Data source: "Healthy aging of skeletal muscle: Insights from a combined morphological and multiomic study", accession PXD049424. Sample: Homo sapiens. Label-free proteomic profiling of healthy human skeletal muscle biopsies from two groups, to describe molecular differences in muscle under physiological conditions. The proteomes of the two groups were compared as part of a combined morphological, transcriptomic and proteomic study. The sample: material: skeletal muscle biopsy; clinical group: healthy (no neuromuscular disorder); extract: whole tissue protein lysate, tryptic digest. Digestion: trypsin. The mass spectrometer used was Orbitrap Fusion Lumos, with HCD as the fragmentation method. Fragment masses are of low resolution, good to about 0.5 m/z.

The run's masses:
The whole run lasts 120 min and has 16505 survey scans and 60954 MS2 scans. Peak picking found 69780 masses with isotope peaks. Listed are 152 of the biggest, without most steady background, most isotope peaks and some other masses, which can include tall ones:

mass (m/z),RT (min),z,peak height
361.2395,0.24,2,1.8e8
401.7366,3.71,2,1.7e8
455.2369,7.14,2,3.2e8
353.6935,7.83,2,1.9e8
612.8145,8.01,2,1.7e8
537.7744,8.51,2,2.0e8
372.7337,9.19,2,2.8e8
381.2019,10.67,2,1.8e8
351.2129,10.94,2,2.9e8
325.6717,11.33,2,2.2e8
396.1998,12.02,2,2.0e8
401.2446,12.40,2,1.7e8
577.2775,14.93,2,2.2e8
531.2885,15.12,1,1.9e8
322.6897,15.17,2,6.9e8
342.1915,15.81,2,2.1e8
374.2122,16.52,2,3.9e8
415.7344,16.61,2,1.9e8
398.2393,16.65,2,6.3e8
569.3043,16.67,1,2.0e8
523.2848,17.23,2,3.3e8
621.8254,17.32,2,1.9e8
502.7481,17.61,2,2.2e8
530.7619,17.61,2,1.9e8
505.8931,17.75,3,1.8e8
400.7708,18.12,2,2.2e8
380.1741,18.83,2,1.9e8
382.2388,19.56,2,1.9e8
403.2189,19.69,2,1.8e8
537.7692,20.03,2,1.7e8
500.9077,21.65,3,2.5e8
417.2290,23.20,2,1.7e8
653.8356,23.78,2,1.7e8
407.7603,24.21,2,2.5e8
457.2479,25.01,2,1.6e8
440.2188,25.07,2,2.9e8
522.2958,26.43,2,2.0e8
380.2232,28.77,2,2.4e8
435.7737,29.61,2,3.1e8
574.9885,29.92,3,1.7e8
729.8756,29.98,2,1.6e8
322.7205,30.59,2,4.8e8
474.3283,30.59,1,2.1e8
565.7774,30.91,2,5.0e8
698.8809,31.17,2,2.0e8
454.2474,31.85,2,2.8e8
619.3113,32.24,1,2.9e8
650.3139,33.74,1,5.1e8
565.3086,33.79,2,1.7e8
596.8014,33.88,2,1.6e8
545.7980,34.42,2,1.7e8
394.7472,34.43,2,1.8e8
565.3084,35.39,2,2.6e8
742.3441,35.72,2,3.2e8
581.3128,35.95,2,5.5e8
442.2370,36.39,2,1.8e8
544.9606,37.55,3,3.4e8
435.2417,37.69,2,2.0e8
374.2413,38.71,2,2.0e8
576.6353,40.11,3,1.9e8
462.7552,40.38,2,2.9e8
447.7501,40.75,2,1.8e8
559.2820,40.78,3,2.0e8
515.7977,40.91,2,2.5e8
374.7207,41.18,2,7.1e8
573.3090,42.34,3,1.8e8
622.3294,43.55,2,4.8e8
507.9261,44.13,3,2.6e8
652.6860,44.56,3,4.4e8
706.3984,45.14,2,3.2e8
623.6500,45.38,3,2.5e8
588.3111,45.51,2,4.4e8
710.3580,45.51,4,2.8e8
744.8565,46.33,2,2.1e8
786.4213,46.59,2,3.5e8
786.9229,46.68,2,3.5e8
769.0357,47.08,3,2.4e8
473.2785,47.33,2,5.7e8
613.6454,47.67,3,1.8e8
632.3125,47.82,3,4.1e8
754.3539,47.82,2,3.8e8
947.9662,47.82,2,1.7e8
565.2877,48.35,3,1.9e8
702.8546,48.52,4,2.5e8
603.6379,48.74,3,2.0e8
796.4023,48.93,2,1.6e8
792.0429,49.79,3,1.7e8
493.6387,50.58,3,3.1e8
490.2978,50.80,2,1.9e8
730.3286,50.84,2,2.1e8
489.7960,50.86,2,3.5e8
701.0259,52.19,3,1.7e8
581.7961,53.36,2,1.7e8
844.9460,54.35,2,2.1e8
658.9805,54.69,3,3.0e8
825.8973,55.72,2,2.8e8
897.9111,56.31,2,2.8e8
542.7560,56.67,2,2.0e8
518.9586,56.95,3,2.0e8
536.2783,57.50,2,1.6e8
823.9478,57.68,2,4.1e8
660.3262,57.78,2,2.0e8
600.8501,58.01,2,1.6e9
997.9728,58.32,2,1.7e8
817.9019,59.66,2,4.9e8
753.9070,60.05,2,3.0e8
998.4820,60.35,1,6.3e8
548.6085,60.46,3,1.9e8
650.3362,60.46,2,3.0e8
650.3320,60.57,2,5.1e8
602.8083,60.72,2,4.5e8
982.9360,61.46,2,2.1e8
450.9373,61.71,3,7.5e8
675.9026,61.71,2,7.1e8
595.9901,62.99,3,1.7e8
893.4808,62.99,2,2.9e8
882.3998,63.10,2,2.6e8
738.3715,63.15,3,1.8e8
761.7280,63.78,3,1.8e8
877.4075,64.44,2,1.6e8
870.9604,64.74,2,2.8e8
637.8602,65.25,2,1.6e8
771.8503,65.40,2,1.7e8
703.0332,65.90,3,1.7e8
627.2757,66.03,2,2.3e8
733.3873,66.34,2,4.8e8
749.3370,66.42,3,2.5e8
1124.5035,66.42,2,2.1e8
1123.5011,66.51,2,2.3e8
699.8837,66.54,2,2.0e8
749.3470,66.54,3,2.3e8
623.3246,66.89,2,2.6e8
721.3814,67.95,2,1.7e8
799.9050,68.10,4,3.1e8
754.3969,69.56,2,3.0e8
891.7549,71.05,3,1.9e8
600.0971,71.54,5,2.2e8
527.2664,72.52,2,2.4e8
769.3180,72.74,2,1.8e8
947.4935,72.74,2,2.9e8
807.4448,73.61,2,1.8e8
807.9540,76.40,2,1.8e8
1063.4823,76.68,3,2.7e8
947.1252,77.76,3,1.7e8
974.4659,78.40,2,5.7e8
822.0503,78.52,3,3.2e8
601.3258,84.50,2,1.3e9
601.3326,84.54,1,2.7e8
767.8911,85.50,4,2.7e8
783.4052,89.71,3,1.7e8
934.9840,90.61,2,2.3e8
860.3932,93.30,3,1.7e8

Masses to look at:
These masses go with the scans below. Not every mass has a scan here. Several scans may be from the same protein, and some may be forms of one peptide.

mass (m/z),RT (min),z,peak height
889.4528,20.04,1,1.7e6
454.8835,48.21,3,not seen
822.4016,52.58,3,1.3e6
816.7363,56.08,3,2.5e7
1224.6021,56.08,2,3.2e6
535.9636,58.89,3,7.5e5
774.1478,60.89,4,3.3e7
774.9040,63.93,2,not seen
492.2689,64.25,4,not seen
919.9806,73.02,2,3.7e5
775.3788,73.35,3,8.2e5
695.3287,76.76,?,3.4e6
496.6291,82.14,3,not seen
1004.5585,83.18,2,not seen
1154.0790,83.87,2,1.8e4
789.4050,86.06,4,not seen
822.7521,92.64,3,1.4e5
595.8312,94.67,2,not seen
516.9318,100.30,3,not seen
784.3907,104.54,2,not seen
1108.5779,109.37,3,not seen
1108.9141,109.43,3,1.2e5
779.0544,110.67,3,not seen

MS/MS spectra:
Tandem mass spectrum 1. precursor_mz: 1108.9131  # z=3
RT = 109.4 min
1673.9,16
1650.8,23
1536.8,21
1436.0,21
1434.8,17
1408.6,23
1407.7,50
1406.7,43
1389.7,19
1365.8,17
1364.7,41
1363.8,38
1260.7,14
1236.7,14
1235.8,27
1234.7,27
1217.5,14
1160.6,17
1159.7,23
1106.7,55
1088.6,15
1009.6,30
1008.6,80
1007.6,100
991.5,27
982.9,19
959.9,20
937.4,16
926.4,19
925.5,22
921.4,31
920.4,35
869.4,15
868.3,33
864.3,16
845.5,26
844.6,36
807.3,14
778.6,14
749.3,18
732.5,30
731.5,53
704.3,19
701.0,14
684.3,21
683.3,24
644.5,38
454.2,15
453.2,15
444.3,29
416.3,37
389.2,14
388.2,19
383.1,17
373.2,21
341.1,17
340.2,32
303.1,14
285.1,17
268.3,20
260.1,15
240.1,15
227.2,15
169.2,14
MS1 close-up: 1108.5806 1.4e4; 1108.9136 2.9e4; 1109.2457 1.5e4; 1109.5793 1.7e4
Best hit: LGGGMPGLGQGPPTDAPAVDTAEQVYISSLALLK selected as M+1
Match confidence: 85%
Alternative assignments: nothing close
Ions assigned:
y9 1007.6
y9 iso1 1008.6
y10 1106.7
y7 731.5
b16 1406.7
y6 644.5
y12 1363.8
b5 416.3
y8 844.6
b10 868.3
y7 iso1 732.5
y4 444.3
y11 1234.7
b8 683.3
y15 1650.8
b11 925.5
y3 373.2
y18(2+) 959.9
a5 388.2
b16-NH3 1389.7
y13 1434.8
b4 285.1
b19 1673.9
y10-H2O 1088.6
b10 iso1 869.4
y2 260.1

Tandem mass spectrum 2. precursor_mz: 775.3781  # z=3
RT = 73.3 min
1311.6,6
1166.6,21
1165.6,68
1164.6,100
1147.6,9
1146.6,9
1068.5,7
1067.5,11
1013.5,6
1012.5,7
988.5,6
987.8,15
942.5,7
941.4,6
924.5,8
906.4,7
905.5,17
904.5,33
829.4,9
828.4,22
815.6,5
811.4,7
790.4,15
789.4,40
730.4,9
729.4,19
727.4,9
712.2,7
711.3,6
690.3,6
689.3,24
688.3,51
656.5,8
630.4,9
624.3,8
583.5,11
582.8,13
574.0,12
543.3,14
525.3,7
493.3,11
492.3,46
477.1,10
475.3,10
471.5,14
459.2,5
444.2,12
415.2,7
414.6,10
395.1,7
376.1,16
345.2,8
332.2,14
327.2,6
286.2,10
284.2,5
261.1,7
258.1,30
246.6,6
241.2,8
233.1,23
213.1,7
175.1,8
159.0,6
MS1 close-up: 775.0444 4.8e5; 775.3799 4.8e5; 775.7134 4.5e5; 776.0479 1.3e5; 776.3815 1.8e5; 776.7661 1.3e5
Best hit: WVDTQVVLAM(ox)PYDTPVPGYR selected as M+1
Match confidence: 85%
Alternative assignments: nothing close
Ions assigned:
y10 1164.6
y10 iso1 1165.6
y6 688.3
y4 492.3
y7 789.4
y8 904.5
a2 258.1
y6 iso1 689.3
b7 828.4
b6 729.4
y8 iso1 905.5
y7 iso1 790.4
b8(2+) 471.5
y10(2+) 582.8
y10-H2O(2+) 574.0
y9 1067.5
y4 iso1 493.3
b2 286.2
y4-NH3 475.3
b6 iso1 730.4
y10-H2O 1146.6
b5 630.4
b7 iso1 829.4
y11(2+) 656.5
y6(2+) 345.2
b8-NH3 924.5
y1 175.1
b9 1012.5
y9 iso1 1068.5
b7-NH3 811.4
y4(2+) 246.6
b8 941.4
y11 1311.6
b6-H2O 711.3

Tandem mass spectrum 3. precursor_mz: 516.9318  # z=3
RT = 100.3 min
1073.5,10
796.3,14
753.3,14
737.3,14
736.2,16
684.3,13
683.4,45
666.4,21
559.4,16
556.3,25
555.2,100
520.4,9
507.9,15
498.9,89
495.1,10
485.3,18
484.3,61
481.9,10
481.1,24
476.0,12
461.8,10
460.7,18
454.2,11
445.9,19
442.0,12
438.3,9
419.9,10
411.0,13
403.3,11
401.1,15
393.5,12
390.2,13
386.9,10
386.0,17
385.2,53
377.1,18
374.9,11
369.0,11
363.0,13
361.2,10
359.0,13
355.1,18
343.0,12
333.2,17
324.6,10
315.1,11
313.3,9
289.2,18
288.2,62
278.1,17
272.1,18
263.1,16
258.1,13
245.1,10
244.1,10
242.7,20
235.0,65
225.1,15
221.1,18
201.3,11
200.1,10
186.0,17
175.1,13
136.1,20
Best hit: DFNVGGYIQAVLD(-h2o)R
Match confidence: 90%
Alternative assignments: nothing close
Ions assigned:
y5 555.2
a2 235.0
y4 484.3
y3 385.2
y6 683.4
y5 iso1 556.3
y4(2+) 242.7
imm Y 136.1
y2 272.1
b3 377.1
y4 iso1 485.3
y3 iso1 386.0
y5(2+) 278.1
b2 263.1
b7 753.3
y1 175.1
y6 iso1 684.3
b2-H2O 245.1
y10 1073.5

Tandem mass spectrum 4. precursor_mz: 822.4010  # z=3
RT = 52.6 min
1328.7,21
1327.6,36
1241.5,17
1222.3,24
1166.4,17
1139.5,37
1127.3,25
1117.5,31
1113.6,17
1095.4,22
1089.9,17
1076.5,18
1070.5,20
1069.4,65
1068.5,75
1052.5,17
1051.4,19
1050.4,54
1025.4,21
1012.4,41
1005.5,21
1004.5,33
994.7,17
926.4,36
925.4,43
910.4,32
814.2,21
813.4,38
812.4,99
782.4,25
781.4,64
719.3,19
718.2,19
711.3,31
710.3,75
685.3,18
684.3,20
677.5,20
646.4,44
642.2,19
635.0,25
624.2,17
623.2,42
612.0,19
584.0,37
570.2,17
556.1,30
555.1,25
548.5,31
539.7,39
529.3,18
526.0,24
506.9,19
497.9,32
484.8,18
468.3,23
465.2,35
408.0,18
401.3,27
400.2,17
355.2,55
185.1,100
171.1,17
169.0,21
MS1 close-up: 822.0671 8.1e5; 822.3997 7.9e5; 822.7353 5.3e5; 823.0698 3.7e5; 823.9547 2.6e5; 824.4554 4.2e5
Best hit: VIPAADLSEQISTAGTEASGTGNM(ox)K selected as M+1
Match confidence: 90%
Alternative assignments: nothing close
Ions assigned:
a2 185.1
y7 710.3
y11 1068.5
y11 iso1 1069.4
y8 781.4
y6 623.2
y12 1139.5
y14 1327.6
y4 465.2
y9 910.4
y7 iso1 711.3
y8 iso1 782.4
y14 iso1 1328.7
y6 iso1 624.2
y12(2+) 570.2

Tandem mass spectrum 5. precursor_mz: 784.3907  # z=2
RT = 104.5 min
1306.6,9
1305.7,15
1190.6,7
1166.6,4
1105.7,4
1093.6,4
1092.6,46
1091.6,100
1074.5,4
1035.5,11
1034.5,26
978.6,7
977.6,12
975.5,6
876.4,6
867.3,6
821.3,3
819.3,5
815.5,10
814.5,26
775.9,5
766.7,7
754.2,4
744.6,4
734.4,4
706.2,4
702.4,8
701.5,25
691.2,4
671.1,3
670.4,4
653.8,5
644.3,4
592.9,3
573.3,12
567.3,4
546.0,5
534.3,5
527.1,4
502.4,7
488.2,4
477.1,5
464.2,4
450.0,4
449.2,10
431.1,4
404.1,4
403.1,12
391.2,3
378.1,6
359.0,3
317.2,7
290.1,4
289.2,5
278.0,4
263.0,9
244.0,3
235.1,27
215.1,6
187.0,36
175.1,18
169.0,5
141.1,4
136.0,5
Best hit: DFN(deam)VGGYIQAVLDR
Match confidence: 99%
Alternative assignments: nothing close
Ions assigned:
y10 1091.6
y10 iso1 1092.6
a2 235.1
y9 1034.5
y7 814.5
y6 701.5
y1 175.1
y12 1305.7
y3 403.1
y5 573.3
y8 977.6
y9 iso1 1035.5
a4 449.2
y7 iso1 815.5
b2 263.0
y12 iso1 1306.6
y6 iso1 702.4
y11 1190.6
y4 502.4
y8 iso1 978.6
b8 867.3
b3 378.1
imm Y 136.0
b4 477.1
b5 534.3
y10-NH3 1074.5
y3 iso1 404.1
b7 754.2

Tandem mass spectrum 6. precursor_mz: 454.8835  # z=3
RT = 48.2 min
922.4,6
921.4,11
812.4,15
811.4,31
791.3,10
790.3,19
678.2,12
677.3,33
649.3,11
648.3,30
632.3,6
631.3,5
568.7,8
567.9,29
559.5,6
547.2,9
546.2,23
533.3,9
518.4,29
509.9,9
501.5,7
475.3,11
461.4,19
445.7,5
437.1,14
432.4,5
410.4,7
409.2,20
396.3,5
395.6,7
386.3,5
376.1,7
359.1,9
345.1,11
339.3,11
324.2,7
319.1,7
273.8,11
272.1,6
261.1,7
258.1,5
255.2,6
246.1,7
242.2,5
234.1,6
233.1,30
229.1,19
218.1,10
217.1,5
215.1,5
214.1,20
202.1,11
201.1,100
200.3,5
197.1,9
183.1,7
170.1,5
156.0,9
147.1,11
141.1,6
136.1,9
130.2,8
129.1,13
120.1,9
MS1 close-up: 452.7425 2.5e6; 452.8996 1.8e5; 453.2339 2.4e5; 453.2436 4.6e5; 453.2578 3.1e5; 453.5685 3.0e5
Best hit: DIVNMLMHHD(-h2o)R
Match confidence: 90%
Alternative assignments: nothing close
Ions assigned:
a2 201.1
y5 677.3
y8(2+) 518.4
y9(2+) 567.9
y4 546.2
y3 409.2
y7(2+) 461.4
b2 229.1
y6 790.3
y5 iso1 678.2
y7 921.4
y4(2+) 273.8
y5(2+) 339.3
y6 iso1 791.3
y4 iso1 547.2
y3 iso1 410.4
y6(2+) 395.6
y2 272.1
y2-NH3 255.2
y7 iso1 922.4

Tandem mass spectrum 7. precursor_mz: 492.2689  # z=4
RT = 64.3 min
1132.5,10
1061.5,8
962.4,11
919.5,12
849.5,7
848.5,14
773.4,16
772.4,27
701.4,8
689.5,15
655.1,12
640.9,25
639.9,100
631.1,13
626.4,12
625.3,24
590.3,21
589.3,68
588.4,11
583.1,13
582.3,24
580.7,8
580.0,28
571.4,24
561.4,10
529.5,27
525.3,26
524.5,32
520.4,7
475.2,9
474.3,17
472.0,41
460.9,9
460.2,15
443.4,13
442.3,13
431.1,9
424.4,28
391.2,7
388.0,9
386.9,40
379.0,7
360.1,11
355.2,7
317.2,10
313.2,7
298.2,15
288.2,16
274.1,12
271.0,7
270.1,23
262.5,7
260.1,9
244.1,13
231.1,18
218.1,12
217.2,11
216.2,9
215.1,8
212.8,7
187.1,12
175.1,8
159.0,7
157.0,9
Best hit: KLLSFVDDEAFIRDVAK
Match confidence: 90%
Alternative assignments: nothing close
Ions assigned:
y11(2+) 639.9
b5 589.3
b9(2+) 524.5
y10(2+) 582.3
b5-H2O or y5-NH3 571.4
b5 iso1 590.3
y12(2+) 689.5
y7 848.5
b4 442.3
y2 218.1
y8 or y16(2+) 919.5
y5 588.4
a5 561.4
y3 317.2
y6 701.4
y7 iso1 849.5
b3 355.2
y3(2+) 159.0

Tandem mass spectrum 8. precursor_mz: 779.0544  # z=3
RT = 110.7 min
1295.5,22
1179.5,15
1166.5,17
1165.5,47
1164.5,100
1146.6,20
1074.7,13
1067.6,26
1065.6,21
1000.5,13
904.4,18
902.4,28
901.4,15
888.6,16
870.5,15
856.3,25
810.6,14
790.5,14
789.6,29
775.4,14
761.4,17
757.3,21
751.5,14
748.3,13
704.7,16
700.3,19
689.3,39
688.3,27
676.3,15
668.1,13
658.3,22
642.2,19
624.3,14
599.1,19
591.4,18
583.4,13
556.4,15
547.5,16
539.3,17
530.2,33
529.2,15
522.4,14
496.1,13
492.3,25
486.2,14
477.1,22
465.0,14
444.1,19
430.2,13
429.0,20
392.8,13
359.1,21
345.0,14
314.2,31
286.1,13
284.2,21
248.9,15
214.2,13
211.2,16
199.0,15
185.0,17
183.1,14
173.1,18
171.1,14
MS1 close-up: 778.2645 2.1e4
Best hit: unidentified

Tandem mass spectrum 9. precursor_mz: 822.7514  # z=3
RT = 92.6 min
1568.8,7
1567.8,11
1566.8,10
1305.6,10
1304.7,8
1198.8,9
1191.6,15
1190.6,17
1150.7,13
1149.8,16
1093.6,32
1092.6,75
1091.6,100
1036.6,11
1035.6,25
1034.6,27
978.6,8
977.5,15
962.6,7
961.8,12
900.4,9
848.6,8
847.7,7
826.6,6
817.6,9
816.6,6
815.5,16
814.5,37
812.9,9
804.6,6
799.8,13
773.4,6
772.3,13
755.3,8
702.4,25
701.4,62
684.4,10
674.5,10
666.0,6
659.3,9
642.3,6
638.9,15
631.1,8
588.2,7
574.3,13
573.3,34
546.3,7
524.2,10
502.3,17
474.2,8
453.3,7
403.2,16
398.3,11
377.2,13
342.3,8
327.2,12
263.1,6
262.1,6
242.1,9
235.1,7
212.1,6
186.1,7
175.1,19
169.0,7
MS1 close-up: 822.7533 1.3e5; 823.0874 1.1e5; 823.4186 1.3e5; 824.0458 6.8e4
Compared with scan 5, this peptide measures about 898.47 Da heavier. The peaks in common include that scan's y4, y5, y6, y7, y8, y9, y10 and y11.
Best hit: APNDFNLKDFNVGGYIQAVLDR
Match confidence: 99%
Alternative assignments: nothing close
Ions assigned:
y10 1091.6
y6 701.4
y7 814.5
y5 573.3
y9 1034.6
y6 iso1 702.4
y1 175.1
y4 502.3
y11 1190.6
y20(2+) 1149.8
y7 iso1 815.5
y3 403.2
y8 977.5
b11(2+) 638.9
y11 iso1 1191.6
b7 772.3
y5 iso1 574.3
y17(2+) 961.8
b4 398.3
y14 iso1 1567.8
y6-NH3 684.4
y14 1566.8
b6 659.3
b8 900.4
y8 iso1 978.6
y12 1304.7
b7-NH3 755.3
y10(2+) 546.3
b2 169.0
b7 iso1 773.4
b6-NH3 642.3

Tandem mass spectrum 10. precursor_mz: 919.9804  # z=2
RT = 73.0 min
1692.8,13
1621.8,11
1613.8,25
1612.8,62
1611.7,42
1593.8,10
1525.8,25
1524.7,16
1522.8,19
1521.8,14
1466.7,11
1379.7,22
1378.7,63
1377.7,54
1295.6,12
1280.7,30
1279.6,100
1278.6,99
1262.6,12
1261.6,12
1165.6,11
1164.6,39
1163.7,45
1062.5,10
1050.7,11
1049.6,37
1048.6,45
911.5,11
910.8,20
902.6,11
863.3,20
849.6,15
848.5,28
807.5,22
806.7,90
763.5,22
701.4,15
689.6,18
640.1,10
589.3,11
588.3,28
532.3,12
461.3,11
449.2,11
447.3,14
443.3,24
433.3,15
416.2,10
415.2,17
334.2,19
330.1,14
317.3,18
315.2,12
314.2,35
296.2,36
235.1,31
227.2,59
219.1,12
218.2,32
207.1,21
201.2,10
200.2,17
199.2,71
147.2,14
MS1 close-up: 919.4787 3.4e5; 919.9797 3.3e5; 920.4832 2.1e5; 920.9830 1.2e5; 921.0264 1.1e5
Best hit: unassigned

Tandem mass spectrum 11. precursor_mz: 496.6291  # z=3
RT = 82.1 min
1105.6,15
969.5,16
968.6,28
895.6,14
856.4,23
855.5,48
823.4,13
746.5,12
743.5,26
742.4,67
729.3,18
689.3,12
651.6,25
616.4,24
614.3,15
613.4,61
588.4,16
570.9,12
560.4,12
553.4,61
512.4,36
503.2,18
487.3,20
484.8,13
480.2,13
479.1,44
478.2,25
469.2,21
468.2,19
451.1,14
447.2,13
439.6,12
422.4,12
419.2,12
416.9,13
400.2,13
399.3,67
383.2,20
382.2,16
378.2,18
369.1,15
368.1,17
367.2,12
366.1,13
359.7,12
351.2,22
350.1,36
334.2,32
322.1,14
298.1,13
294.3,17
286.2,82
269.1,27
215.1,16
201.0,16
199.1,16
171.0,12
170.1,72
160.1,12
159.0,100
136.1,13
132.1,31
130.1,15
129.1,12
Best hit: WPVHLLETLLPR(me)
Match confidence: 90%
Alternative assignments: nothing close
Ions assigned:
imm W 159.0
y2 286.2
y6 742.4
y3 399.3
y5 613.4
y9(2+) 553.4
y7 855.5
y4 512.4
y8 968.6
y2-NH3 269.1
y6 iso1 743.5
y11(2+) 651.6
y7 iso1 856.4
b3 383.2
y8 iso1 969.5
y9 1105.6
y5 iso1 614.3
y8(2+) 484.8
y3 iso1 400.2
b6 746.5

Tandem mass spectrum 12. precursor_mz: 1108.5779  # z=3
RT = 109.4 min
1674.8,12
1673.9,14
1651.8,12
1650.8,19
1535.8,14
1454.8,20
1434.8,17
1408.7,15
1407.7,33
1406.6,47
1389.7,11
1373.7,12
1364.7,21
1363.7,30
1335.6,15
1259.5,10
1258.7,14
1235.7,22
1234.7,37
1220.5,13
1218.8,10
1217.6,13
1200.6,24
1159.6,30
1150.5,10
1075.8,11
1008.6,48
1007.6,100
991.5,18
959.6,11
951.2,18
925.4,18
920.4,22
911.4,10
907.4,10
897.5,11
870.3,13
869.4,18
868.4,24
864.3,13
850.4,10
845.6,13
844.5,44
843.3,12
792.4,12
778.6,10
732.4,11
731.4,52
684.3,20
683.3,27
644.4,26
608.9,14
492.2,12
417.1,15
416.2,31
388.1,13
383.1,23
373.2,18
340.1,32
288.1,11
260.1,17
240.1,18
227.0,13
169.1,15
Best hit: LGGGMPGLGQGPPTDAPAVDTAEQVYISSLALLK
Match confidence: 99%
Alternative assignments: nothing close
Ions assigned:
y9 1007.6
y7 731.4
y9 iso1 1008.6
b16 1406.6
y8 844.5
y11 1234.7
b16 iso1 1407.7
b5 416.2
y12 1363.7
b8 683.3
y6 644.4
y23(2+) 1200.6
b10 868.4
y11 iso1 1235.7
y12 iso1 1364.7
y29(2+) 1454.8
y15 1650.8
b11 925.4
y3 373.2
y13 1434.8
y2 260.1
b15 1335.6
y14 1535.8
b19 1673.9
y8 iso1 845.6
y11-NH3 1217.6
b14 1220.5
a5 388.1
b19 iso1 1674.8
y15 iso1 1651.8
y18(2+) 959.6
y7 iso1 732.4
b16-NH3 1389.7
b10-H2O 850.4
y17(2+) 911.4
b11-H2O 907.4

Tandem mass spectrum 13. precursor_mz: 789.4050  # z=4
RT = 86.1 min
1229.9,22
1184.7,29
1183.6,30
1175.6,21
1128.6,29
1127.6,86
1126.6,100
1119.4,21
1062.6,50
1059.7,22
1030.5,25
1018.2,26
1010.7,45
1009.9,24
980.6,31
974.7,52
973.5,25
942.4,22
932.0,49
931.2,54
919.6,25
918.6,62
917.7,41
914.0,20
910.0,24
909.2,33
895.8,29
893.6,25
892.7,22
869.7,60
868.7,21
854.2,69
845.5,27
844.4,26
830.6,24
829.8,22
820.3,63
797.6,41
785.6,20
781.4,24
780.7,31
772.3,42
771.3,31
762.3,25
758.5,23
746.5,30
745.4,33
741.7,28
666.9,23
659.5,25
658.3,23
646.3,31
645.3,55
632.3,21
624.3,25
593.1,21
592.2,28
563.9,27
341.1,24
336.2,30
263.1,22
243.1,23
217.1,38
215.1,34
Best hit: TN(deam)FDAFPDKVAIQLNDTHPSLAIPELMR
Match confidence: 65%
Alternative assignments: TNFDAFPDKVAIQ(deam)LNDTHPSLAIPELMR (prob. 15%); TNFDAFPDKVAIQLNDTHPSLAIPELMR selected as M+1 (prob. 10%)
Ions assigned for the leading candidate:
y10 1126.6
y10 iso1 1127.6
y15(2+) 854.2
y22(3+) 820.3
y5 645.3
y25(3+) 931.2
y17(2+) 974.7
y14(2+) 797.6
b2 217.1
b8 or y16-H2O(2+) 909.2
a3 336.2
b16(2+) 895.8
y10(2+) or y15-H2O(3+) 563.9
y18(2+) 1009.9
b14(2+) 781.4
y6 758.5
y19(2+) 1059.7
y8 942.4
y22(2+) 1229.9
y11(2+) 632.3
b10-NH3 1119.4

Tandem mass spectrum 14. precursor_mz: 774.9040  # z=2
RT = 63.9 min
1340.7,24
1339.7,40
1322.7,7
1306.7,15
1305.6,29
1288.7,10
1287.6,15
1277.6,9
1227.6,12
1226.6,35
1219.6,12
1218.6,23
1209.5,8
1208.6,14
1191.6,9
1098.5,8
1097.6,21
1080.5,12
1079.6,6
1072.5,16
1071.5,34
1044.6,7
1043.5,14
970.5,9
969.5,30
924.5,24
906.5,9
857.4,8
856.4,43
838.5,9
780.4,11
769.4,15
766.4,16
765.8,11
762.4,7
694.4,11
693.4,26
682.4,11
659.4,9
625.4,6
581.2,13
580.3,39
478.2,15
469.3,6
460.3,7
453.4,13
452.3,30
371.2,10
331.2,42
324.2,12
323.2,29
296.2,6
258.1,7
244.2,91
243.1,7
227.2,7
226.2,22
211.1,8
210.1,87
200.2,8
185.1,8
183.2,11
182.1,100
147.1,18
Best hit: not identified

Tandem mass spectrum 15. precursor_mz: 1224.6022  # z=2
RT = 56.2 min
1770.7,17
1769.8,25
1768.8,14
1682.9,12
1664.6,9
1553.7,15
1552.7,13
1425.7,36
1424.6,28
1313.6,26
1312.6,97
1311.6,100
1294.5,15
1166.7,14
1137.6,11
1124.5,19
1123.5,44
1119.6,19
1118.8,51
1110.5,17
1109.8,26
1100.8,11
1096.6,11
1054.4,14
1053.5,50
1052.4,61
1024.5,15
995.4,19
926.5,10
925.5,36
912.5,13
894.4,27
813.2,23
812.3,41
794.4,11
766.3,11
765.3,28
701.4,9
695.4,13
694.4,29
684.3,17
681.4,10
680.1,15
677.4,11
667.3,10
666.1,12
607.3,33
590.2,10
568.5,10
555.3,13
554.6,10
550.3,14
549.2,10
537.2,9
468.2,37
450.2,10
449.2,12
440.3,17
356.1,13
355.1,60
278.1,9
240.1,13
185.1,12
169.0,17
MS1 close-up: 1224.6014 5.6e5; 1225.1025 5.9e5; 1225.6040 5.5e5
Best hit: VIPAADLSEQISTAGTEASGTGNMK
Match confidence: 99%
Alternative assignments: nothing close
Ions assigned:
y14 1311.6
y14 iso1 1312.6
y11 1052.4
y23(2+) 1118.8
y11 iso1 1053.5
y12 1123.5
y6 607.3
y7 694.4
y8 765.3
y15 1424.6
y9 894.4
y10 995.4
y12 iso1 1124.5
y14-NH3 1294.5
y16 iso1 1553.7
b10 1024.5
y18 1768.8
y5 550.3
y16 1552.7
y7 iso1 695.4
a2 185.1
y4 449.2
b11 1137.6
y7-NH3 677.4
y8 iso1 766.3
b6-H2O 549.2
y6-NH3 590.2
y17-NH3 1664.6
y2 278.1

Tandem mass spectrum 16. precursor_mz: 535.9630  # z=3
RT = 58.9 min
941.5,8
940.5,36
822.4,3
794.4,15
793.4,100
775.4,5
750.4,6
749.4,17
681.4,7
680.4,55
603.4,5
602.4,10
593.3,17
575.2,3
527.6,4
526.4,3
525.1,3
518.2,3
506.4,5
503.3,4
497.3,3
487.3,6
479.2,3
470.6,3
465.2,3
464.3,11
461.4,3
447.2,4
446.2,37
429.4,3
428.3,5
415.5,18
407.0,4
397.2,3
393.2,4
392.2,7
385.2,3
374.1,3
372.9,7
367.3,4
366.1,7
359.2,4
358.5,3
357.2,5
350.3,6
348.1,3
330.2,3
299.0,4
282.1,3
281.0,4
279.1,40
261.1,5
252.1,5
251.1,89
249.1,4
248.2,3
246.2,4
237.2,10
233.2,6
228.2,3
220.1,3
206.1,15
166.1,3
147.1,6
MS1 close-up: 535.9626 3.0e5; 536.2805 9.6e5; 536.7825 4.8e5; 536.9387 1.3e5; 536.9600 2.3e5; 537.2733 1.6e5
Best hit: VHINPNS(-h2o)LFDIQVK
Match confidence: 85%
Alternative assignments: nothing close
Ions assigned:
b12(2+) 680.4
b4-H2O 446.2
y6 749.4
b4 464.3
y5 602.4
b2 237.2
b7(2+) 372.9
b3 350.3
y4 487.3
y1 147.1
y6 iso1 750.4
y5 iso1 603.4
y2 246.2
b4 iso1 465.2
y2-H2O 228.2

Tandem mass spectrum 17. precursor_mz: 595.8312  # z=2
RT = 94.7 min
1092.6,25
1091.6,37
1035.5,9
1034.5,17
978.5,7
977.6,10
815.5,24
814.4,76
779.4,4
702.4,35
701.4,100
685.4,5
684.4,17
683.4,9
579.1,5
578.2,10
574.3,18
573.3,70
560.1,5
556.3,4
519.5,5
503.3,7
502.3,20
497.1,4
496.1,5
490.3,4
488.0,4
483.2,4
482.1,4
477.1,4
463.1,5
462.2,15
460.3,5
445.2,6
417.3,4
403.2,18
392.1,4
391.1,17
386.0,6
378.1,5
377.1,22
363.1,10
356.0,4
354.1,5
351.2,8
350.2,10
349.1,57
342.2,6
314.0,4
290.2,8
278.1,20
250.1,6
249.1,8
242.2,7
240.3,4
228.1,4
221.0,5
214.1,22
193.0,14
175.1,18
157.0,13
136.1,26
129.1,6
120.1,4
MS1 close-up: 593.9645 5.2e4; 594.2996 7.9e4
Against scan 9, the neutral mass is about 1275.58 Da lighter. Recurring here: that scan's y3, y4, y5, y6, y7, y8, y9 and y10.
Best hit: VGGYIQAVLDR
Match confidence: 99%
Alternative assignments: nothing close
Ions assigned:
y6 701.4
y7 814.4
y5 573.3
a4 349.1
y10 1091.6
y6 iso1 702.4
imm Y 136.1
y10 iso1 1092.6
y7 iso1 815.5
b4 377.1
b3 214.1
y4 502.3
y5-H2O(2+) 278.1
y5 iso1 574.3
y3 403.2
y1 175.1
y9 1034.5
y6-NH3 684.4
a5 462.2
b2 157.0
y8 977.6
y9 iso1 1035.5
y6-H2O 683.4
y2 290.2
y4 iso1 503.3
y8 iso1 978.5
a2 129.1
b4 iso1 378.1
y6-NH3 iso1 685.4
b5 490.3
y5-NH3 556.3

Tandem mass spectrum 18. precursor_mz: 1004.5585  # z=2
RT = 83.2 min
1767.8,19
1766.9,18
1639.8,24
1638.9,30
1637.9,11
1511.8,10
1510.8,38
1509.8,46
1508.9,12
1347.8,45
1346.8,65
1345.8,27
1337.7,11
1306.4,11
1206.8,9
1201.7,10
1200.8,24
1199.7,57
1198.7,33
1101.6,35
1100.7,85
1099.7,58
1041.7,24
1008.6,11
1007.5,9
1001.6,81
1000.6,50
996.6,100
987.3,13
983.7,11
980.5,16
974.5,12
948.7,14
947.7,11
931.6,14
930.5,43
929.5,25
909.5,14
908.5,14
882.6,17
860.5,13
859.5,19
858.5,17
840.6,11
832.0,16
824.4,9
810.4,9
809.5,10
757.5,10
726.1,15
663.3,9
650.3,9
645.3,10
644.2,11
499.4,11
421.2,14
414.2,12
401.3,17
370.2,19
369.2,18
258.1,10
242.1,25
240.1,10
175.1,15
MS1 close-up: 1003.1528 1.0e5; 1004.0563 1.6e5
Best hit: LKQEYFVVAATLQ(deam)DIIR
Match confidence: 25%
Alternative assignments: LKQ(deam)EYFVVAATLQDIIR (prob. 10%)
Same sequence; the site is what is uncertain.
Ions assigned for the leading candidate:
y10 1100.7
y9 1001.6
y12 1346.8
y11 1199.7
y13 1509.8
y12 iso1 1347.8
y8 930.5
y13 iso1 1510.8
y10 iso1 1101.6
y14 1638.9
b12-H2O 1345.8
b2 242.1
y14 iso1 1639.8
y11 iso1 1200.8
y7 859.5
b3 370.2
y15 iso1 1767.8
y15 1766.9
y3 401.3
y1 175.1
b7 908.5
y8 iso1 931.6
y7 iso1 860.5
b4 499.4
b6 809.5
b8 1007.5

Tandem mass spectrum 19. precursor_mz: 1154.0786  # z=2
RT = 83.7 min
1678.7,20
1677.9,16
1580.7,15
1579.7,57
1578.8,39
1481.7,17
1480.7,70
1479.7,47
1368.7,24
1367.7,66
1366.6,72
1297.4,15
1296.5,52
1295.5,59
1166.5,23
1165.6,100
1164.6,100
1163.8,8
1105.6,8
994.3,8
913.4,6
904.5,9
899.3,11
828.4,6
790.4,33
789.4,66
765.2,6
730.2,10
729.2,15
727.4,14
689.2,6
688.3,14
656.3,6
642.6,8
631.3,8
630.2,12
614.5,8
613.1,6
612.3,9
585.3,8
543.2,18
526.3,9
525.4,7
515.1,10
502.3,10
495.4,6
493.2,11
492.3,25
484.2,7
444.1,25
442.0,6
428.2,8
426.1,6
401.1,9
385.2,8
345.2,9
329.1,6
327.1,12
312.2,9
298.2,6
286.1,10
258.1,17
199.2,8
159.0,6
Best hit: WVDTQVVLAMPYDTPVPGYR
Match confidence: 99%
Alternative assignments: nothing close
Ions assigned:
y10 1164.6
y12 1366.6
y12 iso1 1367.7
y7 789.4
y11 1295.5
y11 iso1 1296.5
y13 1479.7
y14 1578.8
y7 iso1 790.4
y4 492.3
a2 258.1
y15 1677.9
b6 729.2
y6 688.3
b5 630.2
y4 iso1 493.2
b4 502.3
b2 286.1
y8 904.5
b5-H2O 612.3
b3 401.1
b4-H2O 484.2
b7 828.4
y6 iso1 689.2
a8 913.4

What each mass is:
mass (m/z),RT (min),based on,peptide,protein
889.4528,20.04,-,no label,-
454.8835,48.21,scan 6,DIVNMLMHHD(-h2o)R,PYGM (or a close relative)
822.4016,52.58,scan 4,VIPAADLSEQISTAGTEASGTGNM(ox)K selected as M+1,PYGM
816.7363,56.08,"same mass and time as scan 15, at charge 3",VIPAADLSEQISTAGTEASGTGNMK,PYGM
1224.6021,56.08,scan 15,VIPAADLSEQISTAGTEASGTGNMK,PYGM
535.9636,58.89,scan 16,VHINPNS(-h2o)LFDIQVK,PYGM
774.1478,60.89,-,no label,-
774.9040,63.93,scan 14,no label,-
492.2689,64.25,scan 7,KLLSFVDDEAFIRDVAK,PYGM
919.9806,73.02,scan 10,no label,-
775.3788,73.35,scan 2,WVDTQVVLAM(ox)PYDTPVPGYR selected as M+1,PYGM
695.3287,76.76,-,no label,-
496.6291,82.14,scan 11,WPVHLLETLLPR(me),PYGM
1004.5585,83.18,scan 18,LKQEYFVVAATLQ(deam)DIIR (only a guess),"PYGM (or a close relative), if the peptide is right"
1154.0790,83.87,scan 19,WVDTQVVLAMPYDTPVPGYR,PYGM
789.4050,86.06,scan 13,TN(deam)FDAFPDKVAIQLNDTHPSLAIPELMR (modification uncertain),PYGM
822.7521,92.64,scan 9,APNDFNLKDFNVGGYIQAVLDR,PYGM
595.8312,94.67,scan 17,VGGYIQAVLDR,PYGM
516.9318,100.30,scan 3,DFNVGGYIQAVLD(-h2o)R,PYGM
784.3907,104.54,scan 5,DFN(deam)VGGYIQAVLDR,PYGM
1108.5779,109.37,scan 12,LGGGMPGLGQGPPTDAPAVDTAEQVYISSLALLK,PSMD14
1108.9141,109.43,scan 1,LGGGMPGLGQGPPTDAPAVDTAEQVYISSLALLK selected as M+1,PSMD14
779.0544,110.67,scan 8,no label,-

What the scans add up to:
- Scans 2, 3, 4, 5, 6, 7, 9, 11, 13, 15, 16, 17 and 19: 10 peptides of Glycogen phosphorylase, muscle form (PYGM, P11217). These scans cover residues 216-235, 249-270, 325-352, 388-399, 521-537, 556-569, 657-681 and 761-771 of its 842 residues. 1 of the peptides could also come from a close relative. Scan 18 may belong here too.